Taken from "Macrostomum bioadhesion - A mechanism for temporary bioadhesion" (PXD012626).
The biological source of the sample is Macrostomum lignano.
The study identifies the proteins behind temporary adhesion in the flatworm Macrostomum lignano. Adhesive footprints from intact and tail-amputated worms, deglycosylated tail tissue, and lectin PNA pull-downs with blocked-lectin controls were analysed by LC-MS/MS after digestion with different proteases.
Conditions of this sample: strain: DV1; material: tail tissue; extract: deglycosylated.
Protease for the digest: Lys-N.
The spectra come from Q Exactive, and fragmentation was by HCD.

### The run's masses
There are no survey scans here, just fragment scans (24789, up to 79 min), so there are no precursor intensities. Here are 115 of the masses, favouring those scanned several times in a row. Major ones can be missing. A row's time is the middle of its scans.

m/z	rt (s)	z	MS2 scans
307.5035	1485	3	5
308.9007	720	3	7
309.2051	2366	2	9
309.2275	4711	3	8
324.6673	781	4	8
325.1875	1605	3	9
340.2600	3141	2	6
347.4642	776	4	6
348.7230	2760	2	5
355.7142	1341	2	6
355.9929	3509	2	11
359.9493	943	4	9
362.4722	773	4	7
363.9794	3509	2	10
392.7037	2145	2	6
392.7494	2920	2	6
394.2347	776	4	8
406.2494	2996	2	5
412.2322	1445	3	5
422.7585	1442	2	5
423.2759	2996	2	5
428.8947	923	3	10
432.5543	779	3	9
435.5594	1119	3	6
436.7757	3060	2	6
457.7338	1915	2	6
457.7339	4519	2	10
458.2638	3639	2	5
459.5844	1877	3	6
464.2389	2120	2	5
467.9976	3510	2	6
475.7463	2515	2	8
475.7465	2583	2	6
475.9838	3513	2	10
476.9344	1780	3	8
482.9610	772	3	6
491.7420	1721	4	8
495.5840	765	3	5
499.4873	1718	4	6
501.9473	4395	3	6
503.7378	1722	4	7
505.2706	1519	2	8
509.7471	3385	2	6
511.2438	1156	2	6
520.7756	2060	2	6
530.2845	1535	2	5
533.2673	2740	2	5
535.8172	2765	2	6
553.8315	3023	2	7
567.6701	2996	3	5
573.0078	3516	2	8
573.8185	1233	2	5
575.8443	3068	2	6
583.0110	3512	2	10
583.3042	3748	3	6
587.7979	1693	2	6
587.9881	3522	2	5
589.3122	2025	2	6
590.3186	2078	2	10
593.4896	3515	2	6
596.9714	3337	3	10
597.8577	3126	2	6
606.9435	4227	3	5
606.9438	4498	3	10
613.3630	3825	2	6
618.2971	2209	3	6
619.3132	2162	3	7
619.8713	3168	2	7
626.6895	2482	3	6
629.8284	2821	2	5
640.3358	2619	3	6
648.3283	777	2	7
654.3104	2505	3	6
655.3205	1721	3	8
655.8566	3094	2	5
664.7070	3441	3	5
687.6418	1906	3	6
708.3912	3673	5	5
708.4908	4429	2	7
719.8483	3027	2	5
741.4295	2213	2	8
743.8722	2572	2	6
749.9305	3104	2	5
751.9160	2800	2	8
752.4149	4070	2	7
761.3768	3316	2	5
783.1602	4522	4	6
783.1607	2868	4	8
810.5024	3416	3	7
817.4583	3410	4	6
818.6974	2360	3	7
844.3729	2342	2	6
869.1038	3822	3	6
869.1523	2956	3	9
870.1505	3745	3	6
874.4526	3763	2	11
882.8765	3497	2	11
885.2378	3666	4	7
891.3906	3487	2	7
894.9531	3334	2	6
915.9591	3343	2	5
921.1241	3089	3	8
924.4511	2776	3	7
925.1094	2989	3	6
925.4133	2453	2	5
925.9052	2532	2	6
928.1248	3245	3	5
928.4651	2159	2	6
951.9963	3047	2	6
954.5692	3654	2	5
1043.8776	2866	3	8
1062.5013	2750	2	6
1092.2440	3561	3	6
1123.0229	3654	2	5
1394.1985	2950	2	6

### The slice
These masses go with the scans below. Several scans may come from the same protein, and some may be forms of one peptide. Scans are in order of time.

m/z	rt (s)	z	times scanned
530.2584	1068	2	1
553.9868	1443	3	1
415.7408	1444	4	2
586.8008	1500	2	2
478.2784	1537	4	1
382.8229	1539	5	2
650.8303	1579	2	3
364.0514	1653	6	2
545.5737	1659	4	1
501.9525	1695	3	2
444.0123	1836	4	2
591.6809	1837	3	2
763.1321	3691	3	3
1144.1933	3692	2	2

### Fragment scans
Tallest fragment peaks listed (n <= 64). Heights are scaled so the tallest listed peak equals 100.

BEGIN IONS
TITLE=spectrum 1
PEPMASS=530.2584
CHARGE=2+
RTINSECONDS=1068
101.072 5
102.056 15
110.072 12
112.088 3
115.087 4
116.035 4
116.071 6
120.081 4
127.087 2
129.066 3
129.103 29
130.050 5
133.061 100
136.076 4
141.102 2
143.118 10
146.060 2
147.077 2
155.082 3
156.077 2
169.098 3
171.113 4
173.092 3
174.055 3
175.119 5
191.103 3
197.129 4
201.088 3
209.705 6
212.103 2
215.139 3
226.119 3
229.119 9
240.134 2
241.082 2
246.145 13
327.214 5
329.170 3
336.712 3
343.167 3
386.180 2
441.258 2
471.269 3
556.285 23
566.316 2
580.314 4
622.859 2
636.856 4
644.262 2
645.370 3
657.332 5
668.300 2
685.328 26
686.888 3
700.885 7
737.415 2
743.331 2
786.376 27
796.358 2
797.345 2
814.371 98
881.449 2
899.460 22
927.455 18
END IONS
Top hit: AVRNDEELN (confidence 0.99)
Identified fragments: y1 = 133.061 | b7 = 814.371 | a7 = 786.376 | b6 = 685.328 | b5 = 556.285 | a8 = 899.460 | b8 = 927.455 | Imm-E = 102.056 | y2 = 246.145 | a2 = 143.118 | y2-NH3 = 229.119 | b3 = 327.214 | a6 = 657.332 | y1-NH3 = 116.035 | b2 = 171.113 | Imm-R-NH3 = 112.088 | b6^2 = 343.167 | b7-NH3 = 797.345 | b7-H2O = 796.358 | b4 = 441.258 | b6-NH3 = 668.300 | int. RND = 386.180

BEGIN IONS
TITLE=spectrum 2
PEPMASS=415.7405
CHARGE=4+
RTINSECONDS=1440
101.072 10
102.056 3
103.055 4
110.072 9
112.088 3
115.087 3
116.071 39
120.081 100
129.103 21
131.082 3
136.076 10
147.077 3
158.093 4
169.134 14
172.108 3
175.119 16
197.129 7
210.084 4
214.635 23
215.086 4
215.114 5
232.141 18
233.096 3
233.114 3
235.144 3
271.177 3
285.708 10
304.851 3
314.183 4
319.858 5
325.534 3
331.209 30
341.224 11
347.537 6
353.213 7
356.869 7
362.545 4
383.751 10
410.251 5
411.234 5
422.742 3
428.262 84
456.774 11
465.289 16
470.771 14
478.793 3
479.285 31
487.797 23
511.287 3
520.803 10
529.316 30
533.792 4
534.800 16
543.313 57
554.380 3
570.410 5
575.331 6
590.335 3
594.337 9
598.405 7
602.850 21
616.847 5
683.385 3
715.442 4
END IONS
Top hit: KTRSSRAGLQFPVGR (confidence 0.99)
Identified fragments: Imm-F = 120.081 | y4 = 428.262 | b10^2 = 543.313 | b9^2 = 479.285 | y3 = 331.209 | y4^2 = 214.635 | y2 = 232.141 | y1 = 175.119 | b10-NH3^2 = 534.800 | int. PV-CO = 169.134 | b9-NH3^2 = 470.771 | Imm-Q = 101.072 | y11^2 = 594.337 | int. PV = 197.129 | y5 = 575.331 | y4-H2O = 410.251 | y2-NH3 = 215.114 | b11^2 = 616.847 | p-H2O^4 = 411.234 | b9^3 = 319.858 | y1-NH3 = 158.093 | b10^3 = 362.545 | y3-NH3 = 314.183 | b8^2 = 422.742 | Imm-R-NH3 = 112.088 | y14^3 = 511.287

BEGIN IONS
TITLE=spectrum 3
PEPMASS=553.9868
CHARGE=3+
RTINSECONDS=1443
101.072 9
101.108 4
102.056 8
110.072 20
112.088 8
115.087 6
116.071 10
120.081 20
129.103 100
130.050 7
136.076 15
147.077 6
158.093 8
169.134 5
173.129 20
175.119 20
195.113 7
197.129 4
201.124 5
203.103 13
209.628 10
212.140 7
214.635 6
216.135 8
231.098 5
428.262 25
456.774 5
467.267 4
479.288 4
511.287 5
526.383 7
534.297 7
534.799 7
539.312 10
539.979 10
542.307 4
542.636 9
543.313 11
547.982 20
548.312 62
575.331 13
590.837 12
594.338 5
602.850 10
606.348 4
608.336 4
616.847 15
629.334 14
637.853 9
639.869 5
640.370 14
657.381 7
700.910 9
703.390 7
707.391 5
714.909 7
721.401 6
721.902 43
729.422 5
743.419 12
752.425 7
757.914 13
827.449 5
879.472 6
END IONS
The same neutral mass as scan 2, in a different charge state and at about the same time. The peaks in common include that scan's b10^2, b11^2, y1, y4, y4^2, y5, y11^2 and y14^3.
Top hit: KTRSSRAGLQFPVGR (confidence 0.99)
Identified fragments: p-NH3^3 = 548.312 | y4 = 428.262 | p-H2O^3 = 547.982 | y1 = 175.119 | Imm-F = 120.081 | b11^2 = 616.847 | y12-NH3^2 = 629.334 | y14-NH3^2 = 757.914 | y5 = 575.331 | b14^2 = 743.419 | b10^2 = 543.313 | Imm-Q = 101.072 | y12^2 = 637.853 | Imm-R-NH3 = 112.088 | y1-NH3 = 158.093 | y6 = 703.390 | b10-NH3^2 = 534.799 | b13^2 = 714.909 | b2-H2O = 212.140 | y4^2 = 214.635 | y11^2 = 594.338 | y13-NH3^2 = 707.391 | y14^3 = 511.287 | b8-NH3 = 827.449 | int. PV-CO = 169.134 | b9^2 = 479.288 | b5-H2O = 542.307 | b11-NH3^2 = 608.336 | int. PV = 197.129 | a1 = 101.108

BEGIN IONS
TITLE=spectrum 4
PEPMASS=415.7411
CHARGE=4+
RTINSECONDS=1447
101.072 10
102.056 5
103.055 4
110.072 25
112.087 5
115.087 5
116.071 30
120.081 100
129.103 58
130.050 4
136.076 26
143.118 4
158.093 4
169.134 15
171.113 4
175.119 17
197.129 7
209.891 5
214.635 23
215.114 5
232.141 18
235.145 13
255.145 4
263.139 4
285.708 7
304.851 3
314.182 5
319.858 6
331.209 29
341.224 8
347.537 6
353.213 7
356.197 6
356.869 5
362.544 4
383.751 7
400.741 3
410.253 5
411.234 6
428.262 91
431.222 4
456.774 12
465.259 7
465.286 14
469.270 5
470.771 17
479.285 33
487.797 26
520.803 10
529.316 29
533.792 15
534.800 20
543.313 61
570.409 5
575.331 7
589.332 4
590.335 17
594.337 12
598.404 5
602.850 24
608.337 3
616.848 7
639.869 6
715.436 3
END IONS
The same precursor as scan 2 and at about the same time. Recurring here: that scan's b11^2, y1, y2, y3, y4, y4^2, y5 and y11^2.
Top hit: KTRSSRAGLQFPVGR (confidence 0.99)
Identified fragments: Imm-F = 120.081 | y4 = 428.262 | b10^2 = 543.313 | b9^2 = 479.285 | y3 = 331.209 | y4^2 = 214.635 | b10-NH3^2 = 534.800 | y2 = 232.141 | b9-NH3^2 = 470.771 | y1 = 175.119 | int. PV-CO = 169.134 | y11^2 = 594.337 | Imm-Q = 101.072 | int. PV = 197.129 | y5 = 575.331 | b11^2 = 616.848 | b9^3 = 319.858 | y4-H2O = 410.253 | Imm-R-NH3 = 112.087 | y3-NH3 = 314.182 | y2-NH3 = 215.114 | y1-NH3 = 158.093 | int. GL = 171.113 | int. GL-CO = 143.118 | b10^3 = 362.544 | b11-NH3^2 = 608.337

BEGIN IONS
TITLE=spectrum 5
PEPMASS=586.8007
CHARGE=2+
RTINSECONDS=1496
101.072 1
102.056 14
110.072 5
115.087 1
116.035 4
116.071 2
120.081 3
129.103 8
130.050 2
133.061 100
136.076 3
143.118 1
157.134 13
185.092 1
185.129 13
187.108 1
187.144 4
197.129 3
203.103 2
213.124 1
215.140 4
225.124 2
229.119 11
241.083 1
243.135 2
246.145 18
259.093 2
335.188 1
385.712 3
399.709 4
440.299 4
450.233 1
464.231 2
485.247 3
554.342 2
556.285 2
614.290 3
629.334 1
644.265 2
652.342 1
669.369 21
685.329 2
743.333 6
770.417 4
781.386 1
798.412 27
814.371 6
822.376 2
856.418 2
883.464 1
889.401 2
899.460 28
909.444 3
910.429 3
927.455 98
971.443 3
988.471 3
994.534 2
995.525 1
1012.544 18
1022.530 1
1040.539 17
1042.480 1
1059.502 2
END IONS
Against scan 1, this peptide measures about 113.08 Da heavier. Shared peaks include scan 1's y1 and y2. Moved by the same mass, divided by the ion's charge: that scan's b3 to 440.299 (b4 here), b4 to 554.342 (b5 here), b5 to 669.369 (b6 here), b6 to 798.412 (b7 here), b6^2 to 399.709 (b7^2 here).
Top hit: LAVRNDEELN (confidence 0.99)
Identified fragments: y1 = 133.061 | b8 = 927.455 | a8 = 899.460 | b7 = 798.412 | b6 = 669.369 | a9 = 1012.544 | y2 = 246.145 | b9 = 1040.539 | Imm-E = 102.056 | a2 = 157.134 | b2 = 185.129 | y2-NH3 = 229.119 | a7 = 770.417 | b4 = 440.299 | y1-NH3 = 116.035 | b7^2 = 399.709 | int. EL-CO = 215.140 | y8 = 988.471 | y8-NH3 = 971.443 | int. VRND = 485.247 | b8-H2O = 909.444 | b8-NH3 = 910.429 | b8^2 = 464.231 | b5 = 554.342 | int. EL = 243.135 | y7 = 889.401 | y9 = 1059.502 | int. EE = 259.093 | int. EL-H2O = 225.124 | b6^2 = 335.188 | b7-NH3 = 781.386 | b6-NH3 = 652.342 | y9-NH3 = 1042.480 | b9-H2O = 1022.530 | int. EE-H2O = 241.083

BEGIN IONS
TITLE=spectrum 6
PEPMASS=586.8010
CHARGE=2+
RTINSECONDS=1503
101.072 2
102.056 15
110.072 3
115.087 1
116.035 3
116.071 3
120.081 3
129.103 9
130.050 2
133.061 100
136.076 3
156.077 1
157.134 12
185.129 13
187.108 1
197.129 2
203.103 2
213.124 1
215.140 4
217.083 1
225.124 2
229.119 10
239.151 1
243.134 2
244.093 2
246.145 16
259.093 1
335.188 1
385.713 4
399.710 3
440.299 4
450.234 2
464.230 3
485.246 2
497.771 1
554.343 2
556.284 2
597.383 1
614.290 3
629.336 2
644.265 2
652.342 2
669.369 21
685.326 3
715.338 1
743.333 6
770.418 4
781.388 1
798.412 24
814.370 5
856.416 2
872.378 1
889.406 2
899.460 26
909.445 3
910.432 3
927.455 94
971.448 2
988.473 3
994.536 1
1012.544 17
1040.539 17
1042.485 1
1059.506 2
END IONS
The same precursor as scan 5 and at about the same time. Shared peaks include scan 5's b8, b8^2, b9, y1, y2, y7, y8 and y9.
Top hit: LAVRNDEELN (confidence 0.99)
Identified fragments: y1 = 133.061 | b8 = 927.455 | a8 = 899.460 | b7 = 798.412 | b6 = 669.369 | a9 = 1012.544 | b9 = 1040.539 | y2 = 246.145 | Imm-E = 102.056 | b2 = 185.129 | a2 = 157.134 | y2-NH3 = 229.119 | b4 = 440.299 | int. EL-CO = 215.140 | a7 = 770.418 | y1-NH3 = 116.035 | b8-NH3 = 910.432 | y8 = 988.473 | b7^2 = 399.710 | b8^2 = 464.230 | b8-H2O = 909.445 | y8-NH3 = 971.448 | int. VRND = 485.246 | int. EL = 243.134 | y7 = 889.406 | b5 = 554.343 | b6-NH3 = 652.342 | int. EL-H2O = 225.124 | y9 = 1059.506 | b6^2 = 335.188 | int. EE = 259.093 | b7-NH3 = 781.388 | y7-NH3 = 872.378 | y9-NH3 = 1042.485

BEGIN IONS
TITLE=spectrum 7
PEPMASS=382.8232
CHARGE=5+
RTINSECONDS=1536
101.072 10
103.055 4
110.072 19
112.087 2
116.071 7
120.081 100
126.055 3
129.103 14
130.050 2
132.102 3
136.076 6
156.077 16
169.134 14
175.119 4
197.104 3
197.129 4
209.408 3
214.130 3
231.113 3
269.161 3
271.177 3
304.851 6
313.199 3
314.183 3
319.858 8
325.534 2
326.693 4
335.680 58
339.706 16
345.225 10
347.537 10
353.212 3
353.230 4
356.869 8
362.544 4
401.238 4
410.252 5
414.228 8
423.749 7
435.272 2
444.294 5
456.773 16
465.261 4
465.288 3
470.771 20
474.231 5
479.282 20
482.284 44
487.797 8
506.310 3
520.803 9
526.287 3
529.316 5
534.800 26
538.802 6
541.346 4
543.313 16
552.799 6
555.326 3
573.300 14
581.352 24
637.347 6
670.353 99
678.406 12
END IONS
Relative to scan 3, this peptide measures about 250.14 Da heavier. Shared peaks include scan 3's b9^2 and b10^2. Moved by the same mass, divided by the ion's charge: that scan's y4 to 678.406 (y6 here), y4^2 to 339.706 (y6^2 here).
Top hit: KTRSSRAGLQFPVGRIH (confidence 0.90)
Identified fragments: Imm-F = 120.081 | y4 = 482.284 | b10-NH3^2 = 534.800 | y5 = 581.352 | b9-NH3^2 = 470.771 | b9^2 = 479.282 | Imm-H = 110.072 | b10^2 = 543.313 | y6^2 = 339.706 | y1 = 156.077 | int. PV-CO = 169.134 | y6 = 678.406 | Imm-Q = 101.072 | b8-NH3^2 = 414.228 | b9^3 = 319.858 | int. PVGR = 410.252 | int. PV = 197.129 | y4-NH3 = 465.261 | b10^3 = 362.544 | int. GR = 214.130 | y2 = 269.161 | int. VGR = 313.199 | Imm-R-NH3 = 112.087

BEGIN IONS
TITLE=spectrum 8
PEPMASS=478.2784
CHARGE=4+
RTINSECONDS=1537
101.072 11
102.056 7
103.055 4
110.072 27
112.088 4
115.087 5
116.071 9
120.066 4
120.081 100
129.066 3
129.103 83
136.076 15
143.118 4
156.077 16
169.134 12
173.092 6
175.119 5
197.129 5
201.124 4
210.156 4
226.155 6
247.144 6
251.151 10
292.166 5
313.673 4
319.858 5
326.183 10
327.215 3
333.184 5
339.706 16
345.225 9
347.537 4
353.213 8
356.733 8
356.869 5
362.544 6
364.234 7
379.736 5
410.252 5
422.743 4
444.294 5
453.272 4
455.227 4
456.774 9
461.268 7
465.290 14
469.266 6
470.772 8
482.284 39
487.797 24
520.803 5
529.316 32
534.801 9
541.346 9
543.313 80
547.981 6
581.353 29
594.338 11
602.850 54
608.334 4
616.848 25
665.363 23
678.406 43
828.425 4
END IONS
The same neutral mass as scan 7, in a different charge state and at about the same time. Recurring here: scan 7's b9^3, b10^2, b10^3, y1, y4, y5, y6 and y6^2.
Top hit: KTRSSRAGLQFPVGRIH (confidence 0.99)
Identified fragments: Imm-F = 120.081 | b10^2 = 543.313 | y6 = 678.406 | y4 = 482.284 | y5 = 581.353 | Imm-H = 110.072 | b11^2 = 616.848 | y6^2 = 339.706 | y1 = 156.077 | int. PV-CO = 169.134 | Imm-Q = 101.072 | y2-H2O = 251.151 | b10-NH3^2 = 534.801 | b9-NH3^2 = 470.772 | b10^3 = 362.544 | b15^3 = 547.981 | int. PVGR = 410.252 | int. PV = 197.129 | b9^3 = 319.858 | b11-NH3^2 = 608.334 | Imm-R-NH3 = 112.088 | b8^2 = 422.743 | int. AG = 129.066 | int. GRI = 327.215

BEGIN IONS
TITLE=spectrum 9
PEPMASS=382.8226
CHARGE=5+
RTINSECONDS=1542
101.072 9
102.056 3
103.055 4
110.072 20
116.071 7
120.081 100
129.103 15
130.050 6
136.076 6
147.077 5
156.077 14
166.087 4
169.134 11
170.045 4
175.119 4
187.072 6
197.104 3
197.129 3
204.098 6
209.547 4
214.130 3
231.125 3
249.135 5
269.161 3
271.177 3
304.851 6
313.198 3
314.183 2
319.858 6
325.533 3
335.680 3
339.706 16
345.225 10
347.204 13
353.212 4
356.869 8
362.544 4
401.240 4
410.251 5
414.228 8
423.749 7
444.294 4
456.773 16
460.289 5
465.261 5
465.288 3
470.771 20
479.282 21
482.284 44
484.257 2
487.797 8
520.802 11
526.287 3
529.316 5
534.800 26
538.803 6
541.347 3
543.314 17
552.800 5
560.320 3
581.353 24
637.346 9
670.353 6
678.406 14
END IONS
The same precursor as scan 7 and at about the same time. Shared peaks include that scan's b10^2, b10^3, y1, y2, y4, y5, y6 and y6^2.
Top hit: KTRSSRAGLQFPVGRIH (confidence 0.99)
Identified fragments: Imm-F = 120.081 | y4 = 482.284 | b10-NH3^2 = 534.800 | y5 = 581.353 | b9^2 = 479.282 | Imm-H = 110.072 | b9-NH3^2 = 470.771 | b10^2 = 543.314 | y6^2 = 339.706 | y1 = 156.077 | y6 = 678.406 | int. PV-CO = 169.134 | Imm-Q = 101.072 | b8-NH3^2 = 414.228 | b9^3 = 319.858 | y4-NH3 = 465.261 | int. PVGR = 410.251 | b10^3 = 362.544 | int. GR = 214.130 | y2 = 269.161 | int. PV = 197.129 | int. VGR = 313.198 | b5 = 560.320

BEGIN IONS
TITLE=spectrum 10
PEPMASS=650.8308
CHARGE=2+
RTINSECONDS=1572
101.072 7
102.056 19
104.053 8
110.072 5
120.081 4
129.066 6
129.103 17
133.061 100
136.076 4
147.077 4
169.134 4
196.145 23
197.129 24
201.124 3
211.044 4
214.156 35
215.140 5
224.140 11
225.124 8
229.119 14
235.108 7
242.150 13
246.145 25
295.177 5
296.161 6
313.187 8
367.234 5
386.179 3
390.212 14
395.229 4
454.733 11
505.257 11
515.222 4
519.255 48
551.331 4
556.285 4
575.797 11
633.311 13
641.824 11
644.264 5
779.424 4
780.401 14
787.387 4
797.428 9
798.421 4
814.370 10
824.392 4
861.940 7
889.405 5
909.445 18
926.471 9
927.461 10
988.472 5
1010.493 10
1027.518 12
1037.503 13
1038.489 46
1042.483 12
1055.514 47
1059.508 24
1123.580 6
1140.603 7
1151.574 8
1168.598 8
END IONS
Relative to scan 6, the neutral mass is about 128.06 Da heavier. Recurring here: scan 6's y1, y2, y7, y8 and y9. Moved by the same mass: scan 6's b2 to 313.187 (b3 here), b6 to 797.428 (b7 here), b7 to 926.471 (b8 here), b8 to 1055.514 (b9 here), b9 to 1168.598 (b10 here).
Top hit: QLAVRNDEELN (confidence 0.99)
Identified fragments: y1 = 133.061 | b9-H2O^2 = 519.255 | b9 = 1055.514 | b9-NH3 = 1038.489 | a2 = 214.156 | y2 = 246.145 | y9 = 1059.508 | Imm-E = 102.056 | b8-NH3 = 909.445 | b7-H2O^2 = 390.212 | b7-NH3 = 780.401 | y2-NH3 = 229.119 | b2 = 242.150 | b9-H2O = 1037.503 | y9-NH3 = 1042.483 | a9 = 1027.518 | b2-H2O = 224.140 | b8-H2O^2 = 454.733 | p-H2O^2 = 641.824 | b10-H2O^2 = 575.797 | b7 = 797.428 | b8 = 926.471 | b10-NH3 = 1151.574 | b10 = 1168.598 | b3 = 313.187 | b2-NH3 = 225.124 | a1 = 101.072 | a10 = 1140.603 | b3-NH3 = 296.161 | y7 = 889.405 | y8 = 988.472 | b3-H2O = 295.177 | b5-NH3 = 551.331 | b7-H2O = 779.424 | b4-NH3 = 395.229 | int. RNDE = 515.222 | int. RND = 386.179

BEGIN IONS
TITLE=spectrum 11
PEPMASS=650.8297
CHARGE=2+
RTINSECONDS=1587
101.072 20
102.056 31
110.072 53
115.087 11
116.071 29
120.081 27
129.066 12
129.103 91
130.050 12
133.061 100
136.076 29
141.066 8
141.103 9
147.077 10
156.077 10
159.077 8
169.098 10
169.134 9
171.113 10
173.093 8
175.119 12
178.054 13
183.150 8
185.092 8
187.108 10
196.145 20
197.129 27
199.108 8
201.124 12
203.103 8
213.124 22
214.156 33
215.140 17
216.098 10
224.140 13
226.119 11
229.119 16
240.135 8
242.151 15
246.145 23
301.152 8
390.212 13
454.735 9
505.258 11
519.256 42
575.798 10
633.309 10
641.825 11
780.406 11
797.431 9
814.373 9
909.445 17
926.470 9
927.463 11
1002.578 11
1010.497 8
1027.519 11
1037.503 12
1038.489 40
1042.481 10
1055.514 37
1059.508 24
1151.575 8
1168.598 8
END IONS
Same precursor as scan 10 and at about the same time. Recurring here: scan 10's b2, b7, b8, b9, b10, y1, y2 and y9.
Top hit: QLAVRNDEELN (confidence 0.99)
Identified fragments: y1 = 133.061 | b9-H2O^2 = 519.256 | b9-NH3 = 1038.489 | b9 = 1055.514 | a2 = 214.156 | Imm-E = 102.056 | y9 = 1059.508 | y2 = 246.145 | a1 = 101.072 | b8-NH3 = 909.445 | y2-NH3 = 229.119 | b2 = 242.151 | b7-H2O^2 = 390.212 | b2-H2O = 224.140 | b9-H2O = 1037.503 | p-H2O^2 = 641.825 | a9 = 1027.519 | b7-NH3 = 780.406 | b10-H2O^2 = 575.798 | int. AV = 171.113 | y9-NH3 = 1042.481 | b8-H2O^2 = 454.735 | b7 = 797.431 | b8 = 926.470 | b10 = 1168.598 | b10-NH3 = 1151.575

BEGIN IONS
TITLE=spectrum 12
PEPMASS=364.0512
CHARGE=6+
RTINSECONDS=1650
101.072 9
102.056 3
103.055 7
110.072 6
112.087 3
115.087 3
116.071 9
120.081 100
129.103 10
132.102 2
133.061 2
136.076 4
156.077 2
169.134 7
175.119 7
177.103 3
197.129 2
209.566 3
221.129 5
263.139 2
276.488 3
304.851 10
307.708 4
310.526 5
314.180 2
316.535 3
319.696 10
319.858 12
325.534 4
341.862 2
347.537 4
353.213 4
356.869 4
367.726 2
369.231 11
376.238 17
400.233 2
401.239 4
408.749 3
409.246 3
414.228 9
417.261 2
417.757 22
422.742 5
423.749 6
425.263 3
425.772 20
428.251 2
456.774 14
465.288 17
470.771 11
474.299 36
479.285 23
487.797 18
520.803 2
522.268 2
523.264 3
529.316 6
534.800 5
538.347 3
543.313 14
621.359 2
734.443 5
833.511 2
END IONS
Against scan 8, this peptide measures about 269.18 Da heavier. The peaks in common include that scan's b8^2, b9^3 and b10^2. Moved by the same mass, divided by the ion's charge: scan 8's y1 to 425.263 (y3 here), y6^2 to 474.299 (y8^2 here).
Top hit: KTRSSRAGLQFPVGRIHRL (confidence 0.99)
Identified fragments: Imm-F = 120.081 | y8^2 = 474.299 | b9^2 = 479.285 | y7^2 = 425.772 | y6^2 = 376.238 | b10^2 = 543.313 | b9^3 = 319.858 | b9-NH3^2 = 470.771 | Imm-Q = 101.072 | b8-NH3^2 = 414.228 | int. PV-CO = 169.134 | Imm-H = 110.072 | y6-NH3 = 734.443 | b10-NH3^2 = 534.800 | b8^2 = 422.742 | Imm-R-NH3 = 112.087 | y3 = 425.263 | y8^3 = 316.535 | y4 = 538.347 | int. PV = 197.129 | y7-NH3^2 = 417.261 | y6-NH3^2 = 367.726 | y7-NH3 = 833.511 | y1 = 132.102

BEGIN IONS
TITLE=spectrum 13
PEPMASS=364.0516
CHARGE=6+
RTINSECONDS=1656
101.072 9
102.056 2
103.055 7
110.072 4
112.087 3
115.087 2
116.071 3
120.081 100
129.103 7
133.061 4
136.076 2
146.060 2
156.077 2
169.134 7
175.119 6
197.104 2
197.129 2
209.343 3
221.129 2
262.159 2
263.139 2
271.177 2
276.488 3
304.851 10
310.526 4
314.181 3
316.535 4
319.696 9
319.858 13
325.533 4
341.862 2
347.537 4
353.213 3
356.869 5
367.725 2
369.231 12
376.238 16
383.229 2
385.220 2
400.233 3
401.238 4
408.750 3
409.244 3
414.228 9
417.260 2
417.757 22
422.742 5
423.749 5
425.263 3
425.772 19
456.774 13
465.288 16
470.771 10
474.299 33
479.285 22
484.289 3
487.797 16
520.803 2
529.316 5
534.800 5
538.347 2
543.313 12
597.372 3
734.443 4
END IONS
The same precursor as scan 12 and at about the same time. Shared peaks include scan 12's b9^3, b10^2, y3, y4, y6^2, y7^2, y8^2 and y8^3.
Top hit: KTRSSRAGLQFPVGRIHRL (confidence 0.90)
Identified fragments: Imm-F = 120.081 | y8^2 = 474.299 | b9^2 = 479.285 | y7^2 = 425.772 | y6^2 = 376.238 | b9^3 = 319.858 | b10^2 = 543.313 | b9-NH3^2 = 470.771 | Imm-Q = 101.072 | b8-NH3^2 = 414.228 | int. PV-CO = 169.134 | b8^2 = 422.742 | b10-NH3^2 = 534.800 | Imm-H = 110.072 | y6-NH3 = 734.443 | y8^3 = 316.535 | y3 = 425.263 | Imm-R-NH3 = 112.087 | y4 = 538.347 | y7-NH3^2 = 417.260 | int. PV = 197.129 | y2-NH3 = 271.177 | y6-NH3^2 = 367.725

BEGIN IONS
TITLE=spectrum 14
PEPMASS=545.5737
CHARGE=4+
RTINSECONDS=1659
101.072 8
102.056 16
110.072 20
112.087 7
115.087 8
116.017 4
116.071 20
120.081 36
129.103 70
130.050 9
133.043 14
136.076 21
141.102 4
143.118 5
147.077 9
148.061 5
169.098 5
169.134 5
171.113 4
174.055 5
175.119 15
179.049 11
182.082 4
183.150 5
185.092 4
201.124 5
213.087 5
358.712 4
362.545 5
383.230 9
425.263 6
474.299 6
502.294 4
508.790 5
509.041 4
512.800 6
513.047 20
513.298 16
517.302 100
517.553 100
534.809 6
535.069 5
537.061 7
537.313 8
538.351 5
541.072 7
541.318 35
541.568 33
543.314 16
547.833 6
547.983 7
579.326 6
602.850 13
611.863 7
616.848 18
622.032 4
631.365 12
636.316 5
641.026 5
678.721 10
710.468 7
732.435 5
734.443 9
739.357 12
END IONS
The same neutral mass as scan 13, at another charge and at about the same time. The peaks in common include that scan's b10^2, y3, y4 and y8^2.
Top hit: KTRSSRAGLQFPVGRIHRL (confidence 0.90)
Identified fragments: Imm-F = 120.081 | p-NH3^4 = 541.318 | p-NH3^4+i = 541.568 | Imm-H = 110.072 | b11^2 = 616.848 | b10^2 = 543.314 | b17^3 = 631.365 | y6-NH3 = 734.443 | Imm-Q = 101.072 | p-H2O^4 = 541.072 | Imm-R-NH3 = 112.087 | b15^3 = 547.983 | y10^2 = 611.863 | y3 = 425.263 | y8^2 = 474.299 | y9^2 = 547.833 | y4 = 538.351 | b10^3 = 362.545 | y13^2 = 732.435 | b6^2 = 358.712

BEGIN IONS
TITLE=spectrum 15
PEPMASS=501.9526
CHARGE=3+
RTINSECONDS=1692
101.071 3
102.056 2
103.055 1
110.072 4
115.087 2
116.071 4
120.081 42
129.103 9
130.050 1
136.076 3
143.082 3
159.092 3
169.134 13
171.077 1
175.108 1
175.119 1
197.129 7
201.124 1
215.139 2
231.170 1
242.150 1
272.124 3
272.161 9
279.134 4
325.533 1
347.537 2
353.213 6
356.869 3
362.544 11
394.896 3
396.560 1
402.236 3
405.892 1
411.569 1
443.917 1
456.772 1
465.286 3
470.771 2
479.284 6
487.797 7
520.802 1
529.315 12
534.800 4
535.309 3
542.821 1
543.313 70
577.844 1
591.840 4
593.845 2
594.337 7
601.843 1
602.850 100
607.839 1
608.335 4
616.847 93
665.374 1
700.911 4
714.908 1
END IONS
Compared with scan 2, the neutral mass is about 156.10 Da lighter. Recurring here: that scan's b9^2, b10^2 and b11^2. Moved by the same mass: scan 2's y3 to 175.108 (y2 here), y4 to 272.161 (y3 here).
Top hit: KTRSSRAGLQFPVG (confidence 0.90)
Identified fragments: b11^2 = 616.847 | b10^2 = 543.313 | Imm-F = 120.081 | int. PV-CO = 169.134 | y3 = 272.161 | int. PV = 197.129 | b9^2 = 479.284 | b10-NH3^2 = 534.800 | b11-NH3^2 = 608.335 | Imm-Q = 101.071 | b9-NH3^2 = 470.771 | b12^2 = 665.374 | b11-H2O^2 = 607.839 | y2 = 175.108 | b13^2 = 714.908 | int. LQ = 242.150

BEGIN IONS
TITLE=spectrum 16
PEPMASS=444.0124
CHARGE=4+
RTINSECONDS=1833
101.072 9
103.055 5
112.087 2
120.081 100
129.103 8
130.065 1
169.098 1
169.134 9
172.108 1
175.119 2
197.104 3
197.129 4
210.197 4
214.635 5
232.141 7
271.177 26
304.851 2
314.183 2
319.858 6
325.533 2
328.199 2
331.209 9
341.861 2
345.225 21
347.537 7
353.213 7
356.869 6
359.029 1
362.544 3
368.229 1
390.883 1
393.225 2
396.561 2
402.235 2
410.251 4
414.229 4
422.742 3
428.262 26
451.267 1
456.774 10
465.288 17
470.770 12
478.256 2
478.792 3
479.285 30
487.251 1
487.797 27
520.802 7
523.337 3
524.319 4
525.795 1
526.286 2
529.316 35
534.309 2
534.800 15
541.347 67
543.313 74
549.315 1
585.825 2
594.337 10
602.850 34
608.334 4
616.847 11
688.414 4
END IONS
Against scan 3, this peptide measures about 113.08 Da heavier. Shared peaks include that scan's b9^2, b10^2 and b11^2. Shifted by that mass, divided by the ion's charge: that scan's y4 to 541.347 (y5 here), y4^2 to 271.177 (y5^2 here), y5 to 688.414 (y6 here).
Top hit: KTRSSRAGLQFPVGRI (confidence 0.90)
Identified fragments: Imm-F = 120.081 | b10^2 = 543.313 | y5 = 541.347 | y10^2 = 529.316 | b9^2 = 479.285 | y5^2 = 271.177 | y3 = 345.225 | y8^2 = 465.288 | b10-NH3^2 = 534.800 | b9-NH3^2 = 470.770 | b11^2 = 616.847 | y8-NH3^2 = 456.774 | int. PV-CO = 169.134 | Imm-Q = 101.072 | y10-NH3^2 = 520.802 | b9^3 = 319.858 | b8-NH3^2 = 414.229 | int. PV = 197.129 | b11-NH3^2 = 608.334 | y5-NH3 = 524.319 | int. PVGR = 410.251 | y6 = 688.414 | b10^3 = 362.544 | b8^2 = 422.742 | b10-H2O^2 = 534.309 | Imm-R-NH3 = 112.087 | y3-NH3 = 328.199

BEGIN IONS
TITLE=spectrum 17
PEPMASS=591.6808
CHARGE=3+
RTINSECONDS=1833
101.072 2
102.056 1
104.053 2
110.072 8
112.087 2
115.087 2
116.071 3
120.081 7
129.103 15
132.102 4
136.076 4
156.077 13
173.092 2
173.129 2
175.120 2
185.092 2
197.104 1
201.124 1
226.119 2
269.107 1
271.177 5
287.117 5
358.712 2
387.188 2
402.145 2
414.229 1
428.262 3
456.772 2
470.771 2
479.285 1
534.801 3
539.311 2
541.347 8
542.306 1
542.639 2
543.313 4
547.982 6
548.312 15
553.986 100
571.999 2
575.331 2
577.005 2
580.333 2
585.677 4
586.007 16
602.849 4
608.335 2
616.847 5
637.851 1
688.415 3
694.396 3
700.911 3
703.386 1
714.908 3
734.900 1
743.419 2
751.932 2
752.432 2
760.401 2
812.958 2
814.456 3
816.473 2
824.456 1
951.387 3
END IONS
The same neutral mass as scan 16, at another charge and at about the same time. The peaks in common include that scan's b9^2, b10^2, b11^2, y5, y5^2 and y6.
Top hit: KTRSSRAGLQFPVGRI (confidence 0.99)
Identified fragments: p-NH3^3 = 586.007 | y5 = 541.347 | Imm-F = 120.081 | b11^2 = 616.847 | y5^2 = 271.177 | y1 = 132.102 | p-H2O^3 = 585.677 | b10^2 = 543.313 | y6 = 688.415 | b13^2 = 714.908 | b10-NH3^2 = 534.801 | y13^2 = 694.396 | y15-NH3^2 = 814.456 | b14^2 = 743.419 | Imm-Q = 101.072 | Imm-R-NH3 = 112.087 | b6^2 = 358.712 | y8-NH3^2 = 456.772 | b15-NH3^2 = 812.958 | b11-NH3^2 = 608.335 | y7 = 816.473 | b9-NH3^2 = 470.771 | b9^2 = 479.285 | b8-NH3^2 = 414.229 | b5-H2O = 542.306 | b14-NH3^2 = 734.900

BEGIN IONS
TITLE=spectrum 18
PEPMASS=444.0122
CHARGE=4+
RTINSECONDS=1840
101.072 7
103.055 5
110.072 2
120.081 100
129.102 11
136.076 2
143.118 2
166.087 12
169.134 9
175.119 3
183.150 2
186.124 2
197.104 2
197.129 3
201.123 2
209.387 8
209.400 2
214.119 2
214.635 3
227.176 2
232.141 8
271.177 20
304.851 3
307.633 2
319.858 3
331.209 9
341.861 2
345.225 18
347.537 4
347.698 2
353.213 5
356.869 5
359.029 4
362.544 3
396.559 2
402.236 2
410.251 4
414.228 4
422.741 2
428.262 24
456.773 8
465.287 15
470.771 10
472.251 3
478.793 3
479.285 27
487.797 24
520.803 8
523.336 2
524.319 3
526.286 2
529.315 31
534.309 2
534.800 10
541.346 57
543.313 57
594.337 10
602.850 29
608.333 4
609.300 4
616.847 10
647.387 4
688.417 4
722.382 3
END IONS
The same precursor as scan 16 and at about the same time. The peaks in common include scan 16's b10^3, b11^2, y3, y5, y5^2, y6, y8^2 and y10^2.
Top hit: KTRSSRAGLQFPVGRI (confidence 0.90)
Identified fragments: Imm-F = 120.081 | b10^2 = 543.313 | y5 = 541.346 | y10^2 = 529.315 | b9^2 = 479.285 | y5^2 = 271.177 | y3 = 345.225 | y8^2 = 465.287 | b9-NH3^2 = 470.771 | b10-NH3^2 = 534.800 | b11^2 = 616.847 | int. PV-CO = 169.134 | y8-NH3^2 = 456.773 | y10-NH3^2 = 520.803 | Imm-Q = 101.072 | y6 = 688.417 | b8-NH3^2 = 414.228 | b11-NH3^2 = 608.333 | int. PVGR = 410.251 | b9^3 = 319.858 | y5-NH3 = 524.319 | int. PV = 197.129 | b10^3 = 362.544 | b8^2 = 422.741 | b10-H2O^2 = 534.309

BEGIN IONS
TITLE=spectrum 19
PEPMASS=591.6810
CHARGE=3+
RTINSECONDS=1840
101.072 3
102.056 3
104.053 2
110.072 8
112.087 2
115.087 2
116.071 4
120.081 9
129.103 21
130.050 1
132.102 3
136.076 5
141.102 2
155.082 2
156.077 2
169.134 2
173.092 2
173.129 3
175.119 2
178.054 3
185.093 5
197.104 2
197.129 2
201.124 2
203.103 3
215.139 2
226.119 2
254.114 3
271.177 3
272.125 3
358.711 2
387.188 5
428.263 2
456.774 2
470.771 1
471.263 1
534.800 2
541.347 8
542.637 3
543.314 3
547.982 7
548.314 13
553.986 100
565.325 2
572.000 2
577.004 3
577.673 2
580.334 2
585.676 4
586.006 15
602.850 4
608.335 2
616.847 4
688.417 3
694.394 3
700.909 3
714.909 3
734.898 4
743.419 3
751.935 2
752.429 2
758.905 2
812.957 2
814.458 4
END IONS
The same precursor as scan 17 and at about the same time. The peaks in common include that scan's b11^2, b13^2, b14^2, y1, y5, y5^2, y6 and y13^2.
Top hit: KTRSSRAGLQFPVGRI (confidence 0.90)
Identified fragments: p-NH3^3 = 586.006 | Imm-F = 120.081 | y5 = 541.347 | p-H2O^3 = 585.676 | y15-NH3^2 = 814.458 | b11^2 = 616.847 | b14^2 = 743.419 | y5^2 = 271.177 | Imm-Q = 101.072 | b13^2 = 714.909 | b10^2 = 543.314 | y6 = 688.417 | y13^2 = 694.394 | y1 = 132.102 | b10-NH3^2 = 534.800 | b6^2 = 358.711 | y8-NH3^2 = 456.774 | b15-NH3^2 = 812.957 | Imm-R-NH3 = 112.087 | b11-NH3^2 = 608.335 | b9-NH3^2 = 470.771

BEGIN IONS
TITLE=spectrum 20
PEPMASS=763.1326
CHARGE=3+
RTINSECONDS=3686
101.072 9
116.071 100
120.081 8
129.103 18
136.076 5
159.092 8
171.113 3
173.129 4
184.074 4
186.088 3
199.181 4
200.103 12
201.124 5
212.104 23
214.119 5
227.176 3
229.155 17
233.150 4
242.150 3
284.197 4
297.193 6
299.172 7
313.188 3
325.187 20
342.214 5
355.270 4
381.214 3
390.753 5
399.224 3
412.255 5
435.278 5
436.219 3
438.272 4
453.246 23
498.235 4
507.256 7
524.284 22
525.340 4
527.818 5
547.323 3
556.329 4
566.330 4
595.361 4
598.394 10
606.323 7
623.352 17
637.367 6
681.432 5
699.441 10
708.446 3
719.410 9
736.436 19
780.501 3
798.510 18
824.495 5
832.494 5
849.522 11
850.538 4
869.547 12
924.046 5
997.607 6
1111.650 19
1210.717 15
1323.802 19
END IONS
Top hit: KLLSGVTVAQGGVLPNIQAVLLP (confidence 0.99)
Identified fragments: y1 = 116.071 | int. PNIQ = 453.246 | int. PN = 212.104 | int. PNIQA = 524.284 | int. LPN = 325.187 | b14 = 1323.802 | b12 = 1111.650 | b8 = 798.510 | int. PNIQAV = 623.352 | y2 = 229.155 | b13 = 1210.717 | b9 = 869.547 | int. AQ = 200.103 | b7 = 699.441 | b6 = 598.394 | Imm-Q = 101.072 | int. VAQ = 299.172 | b10 = 997.607 | b7-H2O = 681.432 | b11^2 = 527.818 | int. LS = 201.124 | b17^2 = 824.495 | b9^2 = 435.278 | b19^2 = 924.046 | b8-H2O^2 = 390.753 | int. IQAV = 412.255 | int. GGV = 214.119 | b3 = 355.270 | int. LS-CO = 173.129 | int. LL-CO = 199.181 | int. LPNI = 438.272 | int. AVL = 284.197 | b12^2 = 556.329 | int. LL = 227.176 | b8-H2O = 780.501 | b12-H2O^2 = 547.323 | int. VA = 171.113 | int. QG = 186.088 | int. IQ = 242.150 | int. IQA = 313.188

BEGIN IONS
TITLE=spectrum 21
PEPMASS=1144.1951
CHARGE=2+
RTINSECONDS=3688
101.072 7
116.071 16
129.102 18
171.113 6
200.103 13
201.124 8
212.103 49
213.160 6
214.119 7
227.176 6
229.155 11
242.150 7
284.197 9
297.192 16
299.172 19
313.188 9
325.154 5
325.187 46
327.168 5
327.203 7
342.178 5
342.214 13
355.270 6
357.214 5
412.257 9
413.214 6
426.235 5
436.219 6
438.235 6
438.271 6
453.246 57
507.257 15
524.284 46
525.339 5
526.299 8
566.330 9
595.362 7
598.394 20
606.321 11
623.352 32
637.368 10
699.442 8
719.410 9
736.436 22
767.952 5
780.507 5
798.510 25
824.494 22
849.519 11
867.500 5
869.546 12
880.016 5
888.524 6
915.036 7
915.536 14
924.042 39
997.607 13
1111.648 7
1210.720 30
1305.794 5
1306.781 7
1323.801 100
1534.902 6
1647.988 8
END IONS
Same neutral mass as scan 20, at another charge and at about the same time. Shared peaks include that scan's b10, b12, b13, b14, b17^2, b19^2, y1 and y2.
Top hit: KLLSGVTVAQGGVLPNIQAVLLP (confidence 0.99)
Identified fragments: b14 = 1323.801 | int. PNIQ = 453.246 | int. PN = 212.103 | int. PNIQA = 524.284 | int. LPN = 325.187 | b19^2 = 924.042 | int. PNIQAV = 623.352 | b13 = 1210.720 | b8 = 798.510 | b17^2 = 824.494 | b6 = 598.394 | int. VAQ = 299.172 | y1 = 116.071 | b19-NH3^2 = 915.536 | b10 = 997.607 | int. AQ = 200.103 | b9 = 869.546 | y2 = 229.155 | int. IQA = 313.188 | int. IQAV = 412.257 | int. AVL = 284.197 | int. LS = 201.124 | b7 = 699.442 | b17 = 1647.988 | int. GGV = 214.119 | b12 = 1111.648 | int. GGVL = 327.203 | b19-H2O^2 = 915.036 | int. IQ = 242.150 | Imm-Q = 101.072 | b14-NH3 = 1306.781 | int. LL = 227.176 | int. VA = 171.113 | int. LPNI = 438.271 | b3 = 355.270 | b18^2 = 888.524 | b16 = 1534.902 | int. VL = 213.160 | b16^2 = 767.952 | b8-H2O = 780.507 | int. LSGV = 357.214 | b14-H2O = 1305.794 | int. QGGV = 342.178 | b18-NH3^2 = 880.016

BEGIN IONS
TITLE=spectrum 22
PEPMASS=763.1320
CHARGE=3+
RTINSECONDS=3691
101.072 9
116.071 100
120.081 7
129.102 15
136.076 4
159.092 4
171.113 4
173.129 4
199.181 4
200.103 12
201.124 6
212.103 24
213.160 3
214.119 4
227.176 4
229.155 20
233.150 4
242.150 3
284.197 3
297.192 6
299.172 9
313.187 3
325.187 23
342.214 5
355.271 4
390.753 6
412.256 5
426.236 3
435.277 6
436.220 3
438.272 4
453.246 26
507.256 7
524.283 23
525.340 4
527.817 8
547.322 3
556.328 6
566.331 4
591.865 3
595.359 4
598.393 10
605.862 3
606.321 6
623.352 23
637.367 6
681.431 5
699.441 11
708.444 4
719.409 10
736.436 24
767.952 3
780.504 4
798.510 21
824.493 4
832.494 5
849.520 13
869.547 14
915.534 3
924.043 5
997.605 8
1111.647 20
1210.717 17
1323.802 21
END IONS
Same neutral mass as scan 21, in a different charge state and at about the same time. Recurring here: scan 21's b12, b13, b14, b16^2, b17^2, b19^2, y1 and y2.
Top hit: KLLSGVTVAQGGVLPNIQAVLLP (confidence 0.99)
Identified fragments: y1 = 116.071 | int. PNIQ = 453.246 | int. PN = 212.103 | int. PNIQA = 524.283 | int. LPN = 325.187 | int. PNIQAV = 623.352 | b14 = 1323.802 | b8 = 798.510 | y2 = 229.155 | b12 = 1111.647 | b13 = 1210.717 | b9 = 869.547 | int. AQ = 200.103 | b7 = 699.441 | b6 = 598.393 | Imm-Q = 101.072 | int. VAQ = 299.172 | b10 = 997.605 | b11^2 = 527.817 | int. LS = 201.124 | b12^2 = 556.328 | b8-H2O^2 = 390.753 | b9^2 = 435.277 | int. IQAV = 412.256 | b7-H2O = 681.431 | b19^2 = 924.043 | b3 = 355.271 | int. LPNI = 438.272 | int. LL-CO = 199.181 | b8-H2O = 780.504 | int. LS-CO = 173.129 | int. GGV = 214.119 | b17^2 = 824.493 | int. VA = 171.113 | int. LL = 227.176 | int. IQA = 313.187 | int. IQ = 242.150 | b13^2 = 605.862 | b12-H2O^2 = 547.322 | int. AVL = 284.197 | b19-NH3^2 = 915.534 | b16^2 = 767.952 | int. VL = 213.160

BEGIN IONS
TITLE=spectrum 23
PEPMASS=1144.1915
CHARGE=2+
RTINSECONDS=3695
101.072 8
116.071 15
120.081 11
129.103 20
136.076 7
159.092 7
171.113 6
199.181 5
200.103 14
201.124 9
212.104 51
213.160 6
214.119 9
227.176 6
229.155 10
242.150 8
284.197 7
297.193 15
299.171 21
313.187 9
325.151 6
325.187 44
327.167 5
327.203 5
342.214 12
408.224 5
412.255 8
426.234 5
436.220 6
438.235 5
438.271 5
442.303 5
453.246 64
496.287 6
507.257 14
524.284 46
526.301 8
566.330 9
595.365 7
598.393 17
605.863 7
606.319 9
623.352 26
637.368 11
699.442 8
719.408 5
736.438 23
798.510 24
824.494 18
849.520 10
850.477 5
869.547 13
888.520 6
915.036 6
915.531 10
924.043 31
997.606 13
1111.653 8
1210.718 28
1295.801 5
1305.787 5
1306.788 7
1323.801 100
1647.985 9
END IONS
The same neutral mass as scan 22, at another charge and at about the same time. The peaks in common include that scan's b12, b13, b13^2, b14, b17^2, b19^2, y1 and y2.
Top hit: KLLSGVTVAQGGVLPNIQAVLLP (confidence 0.99)
Identified fragments: b14 = 1323.801 | int. PNIQ = 453.246 | int. PNIQA = 524.284 | int. LPN = 325.187 | b19^2 = 924.043 | b13 = 1210.718 | int. PNIQAV = 623.352 | b8 = 798.510 | int. VAQ = 299.171 | b17^2 = 824.494 | b6 = 598.393 | y1 = 116.071 | b9 = 869.547 | b10 = 997.606 | b19-NH3^2 = 915.531 | y2 = 229.155 | int. GGV = 214.119 | int. IQA = 313.187 | b17 = 1647.985 | Imm-Q = 101.072 | int. IQAV = 412.255 | b12 = 1111.653 | b7 = 699.442 | int. AVL = 284.197 | b13^2 = 605.863 | b14-H2O+i = 1306.788 | b19-H2O^2 = 915.036 | b18^2 = 888.520 | int. LPNI = 438.271 | b14-H2O = 1305.787 | int. GGVL = 327.203 | b4 = 442.303 | a14 = 1295.801

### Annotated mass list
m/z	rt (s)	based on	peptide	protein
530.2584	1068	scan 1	AVRNDEELN	a variant or close relative of Histone H2A (A0A267EPL1)
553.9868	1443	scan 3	KTRSSRAGLQFPVGR	Histone H2A (A0A267EPL1)
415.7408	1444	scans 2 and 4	KTRSSRAGLQFPVGR	Histone H2A (A0A267EPL1)
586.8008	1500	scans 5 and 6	LAVRNDEELN	a variant or close relative of Histone H2A (A0A267EPL1)
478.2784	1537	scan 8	KTRSSRAGLQFPVGRIH	Histone H2A (A0A267EPL1)
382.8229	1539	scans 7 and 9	KTRSSRAGLQFPVGRIH	Histone H2A (A0A267EPL1)
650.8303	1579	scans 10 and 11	QLAVRNDEELN	a variant or close relative of Histone H2A (A0A267EPL1)
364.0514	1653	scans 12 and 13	KTRSSRAGLQFPVGRIHRL	Histone H2A (A0A267EPL1)
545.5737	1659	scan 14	KTRSSRAGLQFPVGRIHRL	Histone H2A (A0A267EPL1)
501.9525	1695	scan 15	KTRSSRAGLQFPVG	Histone H2A (A0A267EPL1)
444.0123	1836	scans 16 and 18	KTRSSRAGLQFPVGRI	Histone H2A (A0A267EPL1)
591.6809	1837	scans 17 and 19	KTRSSRAGLQFPVGRI	Histone H2A (A0A267EPL1)
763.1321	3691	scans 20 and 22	KLLSGVTVAQGGVLPNIQAVLLP	a variant or close relative of Histone H2A (A0A267EPL1)
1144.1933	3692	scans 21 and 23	KLLSGVTVAQGGVLPNIQAVLLP	a variant or close relative of Histone H2A (A0A267EPL1)

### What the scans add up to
- Scans 1, 2, 3, 4, 5, 6, 7, 8, 9, 10, 11, 12, 13, 14, 15, 16, 17, 18, 19, 20, 21, 22 and 23: 9 peptides of Histone H2A (BOX15_Mlig006486g1, A0A267EPL1) or of its close relatives.